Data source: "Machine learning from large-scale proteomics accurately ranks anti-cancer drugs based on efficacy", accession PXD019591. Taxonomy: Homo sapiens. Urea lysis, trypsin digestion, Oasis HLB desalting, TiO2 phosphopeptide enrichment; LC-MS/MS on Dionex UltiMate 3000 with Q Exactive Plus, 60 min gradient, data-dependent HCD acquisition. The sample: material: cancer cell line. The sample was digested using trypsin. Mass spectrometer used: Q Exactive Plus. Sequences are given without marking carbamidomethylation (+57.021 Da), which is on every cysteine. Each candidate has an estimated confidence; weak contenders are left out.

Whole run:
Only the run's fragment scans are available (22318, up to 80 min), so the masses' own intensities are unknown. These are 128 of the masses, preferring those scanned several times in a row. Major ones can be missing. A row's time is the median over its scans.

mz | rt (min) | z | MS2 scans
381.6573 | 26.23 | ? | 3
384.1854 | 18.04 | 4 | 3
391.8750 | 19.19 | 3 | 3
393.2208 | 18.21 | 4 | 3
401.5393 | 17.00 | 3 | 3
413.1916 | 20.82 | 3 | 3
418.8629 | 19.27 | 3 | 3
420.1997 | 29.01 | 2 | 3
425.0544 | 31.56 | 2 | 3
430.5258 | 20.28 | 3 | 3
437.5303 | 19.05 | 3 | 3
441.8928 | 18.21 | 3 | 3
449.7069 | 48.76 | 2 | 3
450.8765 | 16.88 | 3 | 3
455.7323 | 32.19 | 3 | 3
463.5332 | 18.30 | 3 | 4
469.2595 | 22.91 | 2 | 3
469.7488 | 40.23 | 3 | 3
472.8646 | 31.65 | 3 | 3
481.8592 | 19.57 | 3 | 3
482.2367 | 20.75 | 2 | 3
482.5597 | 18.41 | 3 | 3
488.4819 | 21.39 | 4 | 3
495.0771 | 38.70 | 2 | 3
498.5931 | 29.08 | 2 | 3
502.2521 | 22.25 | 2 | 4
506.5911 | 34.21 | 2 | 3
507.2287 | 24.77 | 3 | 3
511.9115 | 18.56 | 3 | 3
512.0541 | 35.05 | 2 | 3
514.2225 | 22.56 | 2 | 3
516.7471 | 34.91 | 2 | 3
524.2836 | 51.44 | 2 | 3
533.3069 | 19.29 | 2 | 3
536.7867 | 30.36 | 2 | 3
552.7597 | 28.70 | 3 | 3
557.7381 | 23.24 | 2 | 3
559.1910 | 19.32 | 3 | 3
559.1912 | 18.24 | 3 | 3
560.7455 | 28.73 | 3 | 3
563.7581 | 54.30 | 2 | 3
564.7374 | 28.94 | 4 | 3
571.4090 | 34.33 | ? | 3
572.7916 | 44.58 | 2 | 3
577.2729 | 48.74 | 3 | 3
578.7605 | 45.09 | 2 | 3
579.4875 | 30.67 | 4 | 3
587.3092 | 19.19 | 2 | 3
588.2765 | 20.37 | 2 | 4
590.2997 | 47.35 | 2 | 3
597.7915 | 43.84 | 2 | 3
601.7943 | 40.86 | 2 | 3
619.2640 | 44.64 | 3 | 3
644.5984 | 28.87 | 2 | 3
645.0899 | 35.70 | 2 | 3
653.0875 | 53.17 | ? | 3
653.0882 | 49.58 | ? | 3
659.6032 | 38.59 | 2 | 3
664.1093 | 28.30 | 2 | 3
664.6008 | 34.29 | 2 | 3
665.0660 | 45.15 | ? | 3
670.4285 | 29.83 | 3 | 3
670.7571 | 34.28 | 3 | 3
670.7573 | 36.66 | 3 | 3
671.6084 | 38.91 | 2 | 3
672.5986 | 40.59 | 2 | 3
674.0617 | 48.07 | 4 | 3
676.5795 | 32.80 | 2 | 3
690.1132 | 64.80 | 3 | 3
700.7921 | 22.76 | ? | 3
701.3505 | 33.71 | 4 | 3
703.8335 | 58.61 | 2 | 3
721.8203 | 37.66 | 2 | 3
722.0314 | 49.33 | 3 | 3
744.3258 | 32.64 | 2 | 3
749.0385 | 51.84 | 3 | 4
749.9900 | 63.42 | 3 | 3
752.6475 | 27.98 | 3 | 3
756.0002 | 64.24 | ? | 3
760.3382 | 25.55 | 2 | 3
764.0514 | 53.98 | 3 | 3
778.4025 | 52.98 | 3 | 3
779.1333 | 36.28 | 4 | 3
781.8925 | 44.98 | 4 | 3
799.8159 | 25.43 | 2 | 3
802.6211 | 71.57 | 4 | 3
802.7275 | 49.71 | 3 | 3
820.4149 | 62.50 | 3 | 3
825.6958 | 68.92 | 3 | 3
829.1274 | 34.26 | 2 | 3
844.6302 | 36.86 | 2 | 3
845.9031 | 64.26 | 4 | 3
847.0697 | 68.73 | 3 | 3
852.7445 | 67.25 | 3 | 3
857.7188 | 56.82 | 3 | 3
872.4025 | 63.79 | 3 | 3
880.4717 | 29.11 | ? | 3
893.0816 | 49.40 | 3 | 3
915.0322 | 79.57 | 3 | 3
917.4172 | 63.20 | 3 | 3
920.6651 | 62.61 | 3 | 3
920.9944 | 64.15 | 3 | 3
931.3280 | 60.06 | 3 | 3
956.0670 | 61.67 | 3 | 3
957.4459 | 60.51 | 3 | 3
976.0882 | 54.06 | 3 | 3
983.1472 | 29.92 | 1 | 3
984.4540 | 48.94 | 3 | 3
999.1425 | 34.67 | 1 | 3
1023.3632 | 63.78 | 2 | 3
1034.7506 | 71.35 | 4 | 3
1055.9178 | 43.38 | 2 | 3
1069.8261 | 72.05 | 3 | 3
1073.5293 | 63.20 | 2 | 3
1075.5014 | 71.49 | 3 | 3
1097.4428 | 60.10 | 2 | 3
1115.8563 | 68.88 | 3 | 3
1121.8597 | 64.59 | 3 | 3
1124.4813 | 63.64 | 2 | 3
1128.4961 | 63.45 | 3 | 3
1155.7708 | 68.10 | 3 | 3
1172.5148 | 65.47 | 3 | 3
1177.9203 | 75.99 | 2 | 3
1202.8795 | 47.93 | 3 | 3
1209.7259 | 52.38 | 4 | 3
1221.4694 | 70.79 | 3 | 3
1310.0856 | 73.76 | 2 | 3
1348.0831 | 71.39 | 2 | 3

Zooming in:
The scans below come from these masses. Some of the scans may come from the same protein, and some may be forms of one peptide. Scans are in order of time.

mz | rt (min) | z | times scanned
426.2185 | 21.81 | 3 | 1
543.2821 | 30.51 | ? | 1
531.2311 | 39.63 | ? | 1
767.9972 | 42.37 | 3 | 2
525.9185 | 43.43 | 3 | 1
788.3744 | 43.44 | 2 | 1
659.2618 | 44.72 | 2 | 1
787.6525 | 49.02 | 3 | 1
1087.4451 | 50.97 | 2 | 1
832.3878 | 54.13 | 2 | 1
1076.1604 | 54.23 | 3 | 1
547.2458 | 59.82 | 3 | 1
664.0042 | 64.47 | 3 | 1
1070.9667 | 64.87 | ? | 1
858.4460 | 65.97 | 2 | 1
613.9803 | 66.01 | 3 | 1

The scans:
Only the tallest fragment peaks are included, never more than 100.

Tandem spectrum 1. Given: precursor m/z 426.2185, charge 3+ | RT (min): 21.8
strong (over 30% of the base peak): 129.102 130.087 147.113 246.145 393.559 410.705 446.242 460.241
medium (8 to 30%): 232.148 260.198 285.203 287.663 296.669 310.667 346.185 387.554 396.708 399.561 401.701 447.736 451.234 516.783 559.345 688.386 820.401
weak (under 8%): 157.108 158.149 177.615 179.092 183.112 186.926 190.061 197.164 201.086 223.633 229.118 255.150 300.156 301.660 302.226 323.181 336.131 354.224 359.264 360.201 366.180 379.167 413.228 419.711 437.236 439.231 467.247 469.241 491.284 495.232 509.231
Peak annotations:
129.10,y1-H2O
130.09,y1-NH3
147.11,y1
177.62,b3-H3PO4²⁺
201.09,internal-EA
229.12,internal-EV
246.15,b4-H3PO4²⁺
260.20,y2
285.20,b2
300.16,internal-AEV
310.67,b5-H3PO4²⁺
346.19,b6-H3PO4²⁺
354.22,b3-H3PO4
359.26,y3
393.56,precursor-H3PO4³⁺
410.71,b7-H3PO4²⁺
413.23,y7²⁺
447.74,y8-H3PO4²⁺
460.24,b8-H3PO4²⁺
491.28,b4-H3PO4
509.23,b8²⁺
516.78,b9-H3PO4²⁺
559.35,y5
688.39,y6
820.40,b7-H3PO4
Rank 1: RKS[Phospho]HEAEVLK
Estimated probability: 0.99
From: Stathmin (STMN1, P16949)

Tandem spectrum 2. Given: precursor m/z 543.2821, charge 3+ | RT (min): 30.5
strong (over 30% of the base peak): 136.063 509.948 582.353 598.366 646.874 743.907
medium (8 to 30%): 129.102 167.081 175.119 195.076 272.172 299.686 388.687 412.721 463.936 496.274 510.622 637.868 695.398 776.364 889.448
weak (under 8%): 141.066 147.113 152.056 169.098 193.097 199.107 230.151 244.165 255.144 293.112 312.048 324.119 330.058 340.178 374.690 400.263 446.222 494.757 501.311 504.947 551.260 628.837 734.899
Peak annotations:
141.07,b2-H3PO4
175.12,y1
199.11,internal-PT
230.15,internal-TK
255.14,y2-NH3
272.17,y2
299.69,y5²⁺
400.26,y3
463.94,y12³⁺
501.31,y4
510.62,precursor-H3PO4³⁺
582.35,y10²⁺
598.37,y5
637.87,y11-H2O²⁺
646.87,y11²⁺
695.40,y12²⁺
Rank 1: AS[Phospho]PEARPQIPTKPR
Estimated probability: 0.99
From: MICAL-like protein 1 (MICALL1, Q8N3F8)

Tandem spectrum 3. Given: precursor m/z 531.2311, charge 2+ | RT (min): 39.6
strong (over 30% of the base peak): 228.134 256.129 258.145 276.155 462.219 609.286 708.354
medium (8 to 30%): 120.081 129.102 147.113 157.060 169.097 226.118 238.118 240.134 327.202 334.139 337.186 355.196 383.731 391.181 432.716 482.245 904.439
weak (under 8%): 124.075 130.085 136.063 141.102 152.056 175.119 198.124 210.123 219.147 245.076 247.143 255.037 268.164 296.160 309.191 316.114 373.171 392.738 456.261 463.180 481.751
Peak annotations:
120.08,Imm-F
129.10,y1-H2O
130.09,y1-NH3
147.11,y1
157.06,b2-H3PO4
219.15,internal-VF-CO
245.08,internal-DE
247.14,internal-VF
255.04,b2
256.13,b3-H3PO4
258.15,y2-H2O
276.16,y2
316.11,internal-ADE
334.14,internal-FAD
355.20,b4-H3PO4
373.17,y3-H2O
391.18,y3
462.22,y4
463.18,internal-FADE
482.25,precursor-H3PO4²⁺
609.29,y5
708.35,y6
Rank 1: SS[Phospho]VVFADEK
Estimated probability: 0.75
Other contenders: S[Phospho]SVVFADEK (0.25)
The fragments leave the site open.
From: Dedicator of cytokinesis protein 2 (DOCK2, Q92608)

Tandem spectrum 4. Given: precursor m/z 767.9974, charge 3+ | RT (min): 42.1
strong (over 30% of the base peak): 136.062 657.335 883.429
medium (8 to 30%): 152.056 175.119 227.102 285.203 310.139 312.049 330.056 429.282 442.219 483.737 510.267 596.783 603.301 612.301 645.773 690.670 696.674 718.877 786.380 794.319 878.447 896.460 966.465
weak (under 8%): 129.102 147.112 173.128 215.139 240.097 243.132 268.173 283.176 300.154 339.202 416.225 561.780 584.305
Peak annotations:
175.12,y1
268.17,b2-NH3
285.20,b2
442.22,y7²⁺
483.74,y8-H3PO4²⁺
510.27,y4
596.78,y10-H3PO4²⁺
645.77,y10²⁺
657.34,y5
786.38,y6
883.43,y7
966.47,y8-H3PO4
Rank 1: KRPTSTSSS[Phospho]PET[Phospho]PEFSTFR
Estimated probability: 0.45
Other contenders: KRPTS[Phospho]TSSSPET[Phospho]PEFSTFR (0.10); KRPTSTS[Phospho]SSPET[Phospho]PEFSTFR (0.10); KRPT[Phospho]STSSSPET[Phospho]PEFSTFR (0.05)
The fragments leave the site open.
From: Protein HIDE1 (HIDE1, A8MVS5), if the peptide is right

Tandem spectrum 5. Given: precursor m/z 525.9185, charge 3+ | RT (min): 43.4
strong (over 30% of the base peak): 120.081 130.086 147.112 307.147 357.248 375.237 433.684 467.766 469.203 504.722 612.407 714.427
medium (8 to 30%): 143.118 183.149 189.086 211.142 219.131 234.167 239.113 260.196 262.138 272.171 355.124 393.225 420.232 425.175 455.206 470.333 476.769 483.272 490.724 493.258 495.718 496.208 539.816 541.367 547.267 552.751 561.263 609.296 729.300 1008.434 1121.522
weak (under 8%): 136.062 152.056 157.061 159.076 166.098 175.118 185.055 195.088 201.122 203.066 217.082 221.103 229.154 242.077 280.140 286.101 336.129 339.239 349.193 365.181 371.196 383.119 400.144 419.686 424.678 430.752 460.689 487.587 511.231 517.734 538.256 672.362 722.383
Peak annotations:
130.09,y1-NH3
147.11,y1
183.15,internal-IP-CO
185.06,b2-H3PO4
189.09,internal-DT-CO
201.12,internal-LS
211.14,internal-IP
217.08,internal-DT
260.20,y2
280.14,internal-HAA
286.10,b3-H3PO4
339.24,y3-H2O
357.25,y3
375.24,y7²⁺
393.23,internal-HAAI
400.14,b4-H3PO4
425.18,internal-SEHA
430.75,y8-H2O²⁺
433.68,b8-H3PO4²⁺
469.20,b9-H3PO4²⁺
470.33,y4
483.27,y9²⁺
493.26,precursor-H3PO4³⁺
504.72,b10-H3PO4²⁺
539.82,y10²⁺
541.37,y5
561.26,b11-H3PO4²⁺
612.41,y6
729.30,b7-H3PO4
1008.43,b10-H3PO4
1121.52,b11-H3PO4
Rank 1: S[Phospho]DTNLSEHAAIPLK
Estimated probability: 0.85
Other contenders: SDT[Phospho]NLSEHAAIPLK (0.10)
The fragments leave the site open.
From: Dedicator of cytokinesis protein 2 (DOCK2, Q92608)

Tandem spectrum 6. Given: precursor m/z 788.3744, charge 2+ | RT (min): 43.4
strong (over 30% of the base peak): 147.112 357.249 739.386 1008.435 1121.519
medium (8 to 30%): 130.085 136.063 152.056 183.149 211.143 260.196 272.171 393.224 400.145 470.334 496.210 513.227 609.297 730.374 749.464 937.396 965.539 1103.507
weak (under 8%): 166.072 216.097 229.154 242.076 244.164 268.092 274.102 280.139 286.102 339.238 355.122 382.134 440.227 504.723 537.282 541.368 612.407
Same neutral mass as scan 5, in a different charge state and at about the same time. Recurring here: scan 5's y1, y2, y3, y4, y5 and y6.
Peak annotations:
130.09,y1-NH3
147.11,y1
183.15,internal-IP-CO
211.14,internal-IP
216.10,internal-TN
260.20,y2
280.14,internal-HAA
286.10,b3-H3PO4
339.24,y3-H2O
357.25,y3
393.22,internal-HAAI
400.15,b4-H3PO4
470.33,y4
504.72,b10-H3PO4²⁺
513.23,b5-H3PO4
541.37,y5
612.41,y6
739.39,precursor-H3PO4²⁺
749.46,y7
937.40,b9-H3PO4
965.54,y9
1008.44,b10-H3PO4
1121.52,b11-H3PO4
Rank 1: S[Phospho]DTNLSEHAAIPLK
Estimated probability: 0.80
Other contenders: SDT[Phospho]NLSEHAAIPLK (0.20)
The fragments leave the site open.
From: Dedicator of cytokinesis protein 2 (DOCK2, Q92608)

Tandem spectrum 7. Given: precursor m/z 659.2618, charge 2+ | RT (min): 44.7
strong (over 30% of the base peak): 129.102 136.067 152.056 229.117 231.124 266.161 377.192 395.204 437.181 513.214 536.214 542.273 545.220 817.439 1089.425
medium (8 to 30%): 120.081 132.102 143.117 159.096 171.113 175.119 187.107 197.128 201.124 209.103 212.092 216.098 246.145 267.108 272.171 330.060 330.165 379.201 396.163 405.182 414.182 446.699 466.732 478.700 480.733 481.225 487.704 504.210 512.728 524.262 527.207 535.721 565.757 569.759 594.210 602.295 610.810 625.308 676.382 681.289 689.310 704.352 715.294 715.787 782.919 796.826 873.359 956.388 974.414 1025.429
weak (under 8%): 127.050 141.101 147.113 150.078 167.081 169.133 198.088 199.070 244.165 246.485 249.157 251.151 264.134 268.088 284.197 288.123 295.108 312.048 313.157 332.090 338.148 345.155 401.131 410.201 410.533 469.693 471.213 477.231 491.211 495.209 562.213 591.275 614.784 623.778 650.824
Peak annotations:
120.08,Imm-F
132.10,y1
229.12,y2-NH3
246.15,y2
266.16,b2
330.17,y3-NH3
345.16,b5²⁺
377.19,b3-H2O
395.20,b3
437.18,b7-H3PO4²⁺
487.70,b8-H3PO4²⁺
524.26,b4-H2O
542.27,b4
625.31,b5-CH4SO
689.31,b5
873.36,b7-H3PO4
974.41,b8-H3PO4
Rank 1: KHEFM[Oxidation]S[Phospho]DTNL
Estimated probability: 0.98
From: Dedicator of cytokinesis protein 2 (DOCK2, Q92608)

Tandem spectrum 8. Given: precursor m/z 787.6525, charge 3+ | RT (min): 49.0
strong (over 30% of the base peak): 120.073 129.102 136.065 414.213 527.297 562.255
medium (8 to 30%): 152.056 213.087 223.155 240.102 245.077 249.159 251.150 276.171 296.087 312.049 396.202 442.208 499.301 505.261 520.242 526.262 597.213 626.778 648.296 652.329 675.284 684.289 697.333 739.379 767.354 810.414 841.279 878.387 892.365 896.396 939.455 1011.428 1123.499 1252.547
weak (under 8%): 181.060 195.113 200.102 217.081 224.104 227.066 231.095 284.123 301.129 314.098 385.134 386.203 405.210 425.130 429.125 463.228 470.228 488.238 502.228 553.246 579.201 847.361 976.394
Peak annotations:
213.09,internal-PD
217.08,internal-DE-CO
223.16,internal-HL-CO
227.07,internal-DE-H2O
231.10,y2-NH3
245.08,internal-DE
249.16,a2
251.15,internal-HL
276.17,internal-FK
284.12,internal-PDA
301.13,internal-YH
386.20,internal-KEQ
396.20,b3-H2O
405.21,internal-FKE
414.21,b3
463.23,internal-HLPD
470.23,b8²⁺
488.24,y4-NH3
499.30,a4
505.26,y4
520.24,internal-EDFK
527.30,b4
562.26,b10-H3PO4²⁺
626.78,b11-H3PO4²⁺
652.33,y5
684.29,b12-H3PO4²⁺
739.38,b6
767.35,y6
810.41,b7
878.39,y7-H2O
896.40,y7
939.46,b8
1011.43,y8
1123.50,b10-H3PO4
1252.55,b11-H3PO4
Rank 1: IYHLPDAES[Phospho]DEDEDFKEQT
Estimated probability: 0.99
From: Septin-2 (SEPTIN2, Q15019)

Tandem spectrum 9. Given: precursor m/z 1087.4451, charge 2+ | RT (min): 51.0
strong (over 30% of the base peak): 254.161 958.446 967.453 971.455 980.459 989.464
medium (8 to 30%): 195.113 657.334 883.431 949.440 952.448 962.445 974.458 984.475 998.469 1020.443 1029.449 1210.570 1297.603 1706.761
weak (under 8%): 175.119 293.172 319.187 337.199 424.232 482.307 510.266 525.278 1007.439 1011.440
Peak annotations:
175.12,y1
254.16,b2
337.20,b3-H2O
424.23,b4-H3PO4
510.27,y4
525.28,b5-H3PO4
657.33,y5
883.43,y7
967.45,y8-NH3
984.48,y8
1210.57,y10
1297.60,y11
Rank 1: RPTS[Phospho]TSS[Phospho]SPETPEFSTFR
Estimated probability: 0.20
Other contenders: RPT[Phospho]STSS[Phospho]SPETPEFSTFR (0.15); RPTSTS[Phospho]S[Phospho]SPETPEFSTFR (0.10); RPTST[Phospho]SS[Phospho]SPETPEFSTFR (0.10)
The fragments leave the site open.
From: Protein HIDE1 (HIDE1, A8MVS5), if the peptide is right

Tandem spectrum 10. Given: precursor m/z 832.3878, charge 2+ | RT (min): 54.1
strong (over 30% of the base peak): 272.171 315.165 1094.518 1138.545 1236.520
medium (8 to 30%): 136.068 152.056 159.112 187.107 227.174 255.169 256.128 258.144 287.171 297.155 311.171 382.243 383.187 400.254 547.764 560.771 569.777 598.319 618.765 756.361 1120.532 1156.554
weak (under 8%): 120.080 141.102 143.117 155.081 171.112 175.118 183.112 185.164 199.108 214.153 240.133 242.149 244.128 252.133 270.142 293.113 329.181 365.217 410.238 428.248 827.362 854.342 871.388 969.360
Peak annotations:
143.12,internal-VA-CO
155.08,internal-PG
159.11,a2
171.11,internal-VA
175.12,y1
187.11,b2
240.13,b3-H2O
242.15,internal-AGI
258.14,b3
272.17,y2
287.17,a4
297.16,b4-H2O
315.17,b4
400.25,a5
410.24,b5-H2O
428.25,b5
569.78,y11-H3PO4²⁺
618.77,y11²⁺
756.36,y7-H3PO4
854.34,y7
871.39,y8-H3PO4
969.36,y8
1138.55,y11-H3PO4
1236.52,y11
Rank 1: SVAGIPGLDEANTS[Phospho]PR
Estimated probability: 0.95
From: Dedicator of cytokinesis protein 2 (DOCK2, Q92608)

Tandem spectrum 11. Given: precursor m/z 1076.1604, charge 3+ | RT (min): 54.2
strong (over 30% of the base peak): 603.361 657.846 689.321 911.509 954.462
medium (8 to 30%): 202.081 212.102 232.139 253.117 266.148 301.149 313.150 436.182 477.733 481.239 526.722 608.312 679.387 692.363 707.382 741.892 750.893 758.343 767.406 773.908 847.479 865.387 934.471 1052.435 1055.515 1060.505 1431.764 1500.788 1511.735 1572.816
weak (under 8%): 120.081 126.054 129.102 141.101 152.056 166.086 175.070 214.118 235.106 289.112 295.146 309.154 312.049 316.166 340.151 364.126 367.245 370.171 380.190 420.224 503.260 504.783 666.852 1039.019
Peak annotations:
120.08,Imm-F
175.07,internal-SS
232.14,y2
235.11,b2
316.17,b3-H2O
364.13,internal-PVS[Phospho]
367.25,internal-IRP
420.22,internal-PPPQ
477.73,y10-H3PO4²⁺
504.78,b9-H3PO4²⁺
526.72,y10²⁺
603.36,b5
689.32,y7
758.34,y8-H3PO4
911.51,b8-H3PO4
954.46,y10-H3PO4
1039.02,b19-H3PO4²⁺
1052.44,y10
1055.52,y11-H3PO4
1060.51,y21-H3PO4²⁺
1431.76,b13-H3PO4
1511.74,b13-H2O
Rank 1: FSVIRPQT[Phospho]PPPQTPSSCLTPVS[Phospho]PGTSDGR
Estimated probability: 0.90
From: Structure-specific endonuclease subunit SLX4 (SLX4, Q8IY92)

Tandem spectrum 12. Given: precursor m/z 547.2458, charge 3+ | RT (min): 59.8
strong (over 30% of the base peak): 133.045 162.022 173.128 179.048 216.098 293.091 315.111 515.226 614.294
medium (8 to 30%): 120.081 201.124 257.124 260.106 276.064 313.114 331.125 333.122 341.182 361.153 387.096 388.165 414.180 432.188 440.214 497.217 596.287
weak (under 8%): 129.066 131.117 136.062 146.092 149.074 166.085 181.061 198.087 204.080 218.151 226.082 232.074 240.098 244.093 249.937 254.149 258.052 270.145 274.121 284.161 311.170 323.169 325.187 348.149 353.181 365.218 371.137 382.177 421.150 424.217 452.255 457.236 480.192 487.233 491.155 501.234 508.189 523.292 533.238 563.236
Peak annotations:
173.13,a2
179.05,y1
198.09,internal-SQ-H2O
201.12,b2
204.08,internal-CA-CO
216.10,internal-SQ
232.07,internal-CA
257.12,internal-QQ
260.11,internal-MQ
274.12,internal-LC
276.06,y2-NH3
293.09,y2
315.11,internal-CAT-H2O
333.12,internal-CAT
361.15,b3
388.17,internal-MQQ
414.18,b4-H2O
421.15,y3
432.19,b4
457.24,internal-QQLS
487.23,internal-VMQQ
491.16,y4-NH3
515.23,b5-H2O
533.24,b5
614.29,b6-H2O
Rank 1: SLCATVMQQLSQNC
Estimated probability: 0.99
From: Replication factor C subunit 4 (RFC4, P35249)

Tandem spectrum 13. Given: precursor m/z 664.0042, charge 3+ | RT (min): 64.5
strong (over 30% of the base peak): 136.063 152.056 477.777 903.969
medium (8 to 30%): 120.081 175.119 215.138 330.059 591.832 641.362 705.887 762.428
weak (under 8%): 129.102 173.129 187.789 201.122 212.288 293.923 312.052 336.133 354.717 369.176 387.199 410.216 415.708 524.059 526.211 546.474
Peak annotations:
175.12,y1
369.18,b4-H3PO4
387.20,y3
477.78,y8²⁺
591.83,y10²⁺
641.36,y11²⁺
705.89,y12²⁺
762.43,y13²⁺
Rank 1: LS[Phospho]ADLEVLDLQGLRPDR
Estimated probability: 0.90
From: Phosphoinositide 3-kinase regulatory subunit 6 (PIK3R6, Q5UE93)

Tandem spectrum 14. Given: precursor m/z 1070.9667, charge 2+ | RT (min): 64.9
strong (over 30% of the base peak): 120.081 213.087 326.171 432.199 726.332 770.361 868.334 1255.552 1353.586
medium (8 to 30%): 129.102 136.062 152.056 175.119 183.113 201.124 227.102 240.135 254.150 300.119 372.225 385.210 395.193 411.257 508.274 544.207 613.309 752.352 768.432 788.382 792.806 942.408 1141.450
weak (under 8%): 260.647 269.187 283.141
Peak annotations:
120.08,Imm-F
175.12,y1
213.09,internal-PD
300.12,internal-DSP
326.17,internal-PDL
432.20,y3
544.21,b5-H2O
770.36,b7-H2O
788.38,b7
868.33,y7
942.41,y9-H3PO4
1255.55,y12-H3PO4
Rank 1: FDSPDLLLEAGDPATS[Phospho]PCR
Estimated probability: 0.85
Other contenders: FDSPDLLLEAGDPAT[Phospho]SPCR (0.05)
The fragments leave the site open.
From: F-box/WD repeat-containing protein 5 (FBXW5, Q969U6)

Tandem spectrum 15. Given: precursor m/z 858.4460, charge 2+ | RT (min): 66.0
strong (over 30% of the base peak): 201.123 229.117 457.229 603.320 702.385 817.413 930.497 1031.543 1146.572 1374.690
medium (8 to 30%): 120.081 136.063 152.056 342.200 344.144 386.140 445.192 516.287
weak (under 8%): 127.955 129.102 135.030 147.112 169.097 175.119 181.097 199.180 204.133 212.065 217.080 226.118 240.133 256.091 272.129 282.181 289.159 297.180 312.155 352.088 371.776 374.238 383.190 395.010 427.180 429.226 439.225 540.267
Peak annotations:
175.12,y1
201.12,a2
217.08,internal-DT
229.12,b2
289.16,y2
342.20,b3
344.14,internal-DLD
445.19,internal-DLDT
457.23,b4
516.29,y4
603.32,y5
702.39,y6
817.41,y7
930.50,y8
1031.54,y9
1146.57,y10
1374.69,y12
Rank 1: DLIDLDTIDVSNLNR
Estimated probability: 0.99
From: SUMO-activating enzyme subunit 2 (UBA2, Q9UBT2)

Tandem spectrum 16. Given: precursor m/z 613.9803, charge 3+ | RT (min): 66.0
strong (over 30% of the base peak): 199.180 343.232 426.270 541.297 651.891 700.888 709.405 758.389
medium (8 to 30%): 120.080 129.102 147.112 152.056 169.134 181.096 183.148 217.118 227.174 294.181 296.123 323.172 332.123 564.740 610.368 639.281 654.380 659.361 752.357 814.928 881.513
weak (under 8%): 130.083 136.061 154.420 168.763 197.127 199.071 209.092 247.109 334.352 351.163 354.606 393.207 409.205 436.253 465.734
Peak annotations:
129.10,y1-H2O
147.11,y1
169.13,internal-PV-CO
197.13,internal-PV
199.18,a2
227.17,b2
343.23,y3
426.27,y4-H3PO4
541.30,y5-H3PO4
610.37,y11-H3PO4²⁺
654.38,y6-H3PO4
659.36,y11²⁺
752.36,y6
758.39,y13-H3PO4²⁺
814.93,y14-H3PO4²⁺
881.51,y8-H3PO4
Rank 1: LLDT[Phospho]PIKNLLDT[Phospho]PVK
Estimated probability: 0.99
From: Methylcytosine dioxygenase TET2 (TET2, Q6N021)

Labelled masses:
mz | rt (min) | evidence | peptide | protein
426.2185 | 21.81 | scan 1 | RKS[Phospho]HEAEVLK | STMN1
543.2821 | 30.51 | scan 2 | AS[Phospho]PEARPQIPTKPR | MICALL1
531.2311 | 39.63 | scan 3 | SS[Phospho]VVFADEK (site uncertain) | DOCK2
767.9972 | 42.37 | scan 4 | KRPTSTSSS[Phospho]PET[Phospho]PEFSTFR (only a guess) | HIDE1, if the peptide is right
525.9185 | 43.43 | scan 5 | S[Phospho]DTNLSEHAAIPLK (site uncertain) | DOCK2
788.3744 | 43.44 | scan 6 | S[Phospho]DTNLSEHAAIPLK (site uncertain) | DOCK2
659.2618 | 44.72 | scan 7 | KHEFM[Oxidation]S[Phospho]DTNL | DOCK2
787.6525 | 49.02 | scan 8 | IYHLPDAES[Phospho]DEDEDFKEQT | SEPTIN2
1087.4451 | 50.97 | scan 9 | RPTS[Phospho]TSS[Phospho]SPETPEFSTFR (only a guess) | HIDE1, if the peptide is right
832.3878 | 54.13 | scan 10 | SVAGIPGLDEANTS[Phospho]PR | DOCK2
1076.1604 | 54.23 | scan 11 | FSVIRPQT[Phospho]PPPQTPSSCLTPVS[Phospho]PGTSDGR | SLX4
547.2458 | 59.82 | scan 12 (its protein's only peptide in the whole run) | SLCATVMQQLSQNC | RFC4 (rests on one peptide)
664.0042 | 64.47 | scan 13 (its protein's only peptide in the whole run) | LS[Phospho]ADLEVLDLQGLRPDR | PIK3R6 (rests on one peptide)
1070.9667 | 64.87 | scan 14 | FDSPDLLLEAGDPATS[Phospho]PCR (site uncertain) | FBXW5
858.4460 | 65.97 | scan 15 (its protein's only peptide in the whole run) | DLIDLDTIDVSNLNR | UBA2 (rests on one peptide)
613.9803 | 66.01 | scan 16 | LLDT[Phospho]PIKNLLDT[Phospho]PVK | TET2

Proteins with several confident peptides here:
- Scans 3, 5, 6, 7 and 10: 4 peptides of Dedicator of cytokinesis protein 2 (DOCK2, Q92608). These scans cover residues 1705-1713, 1726-1744 and 1767-1782 of its 1830 residues.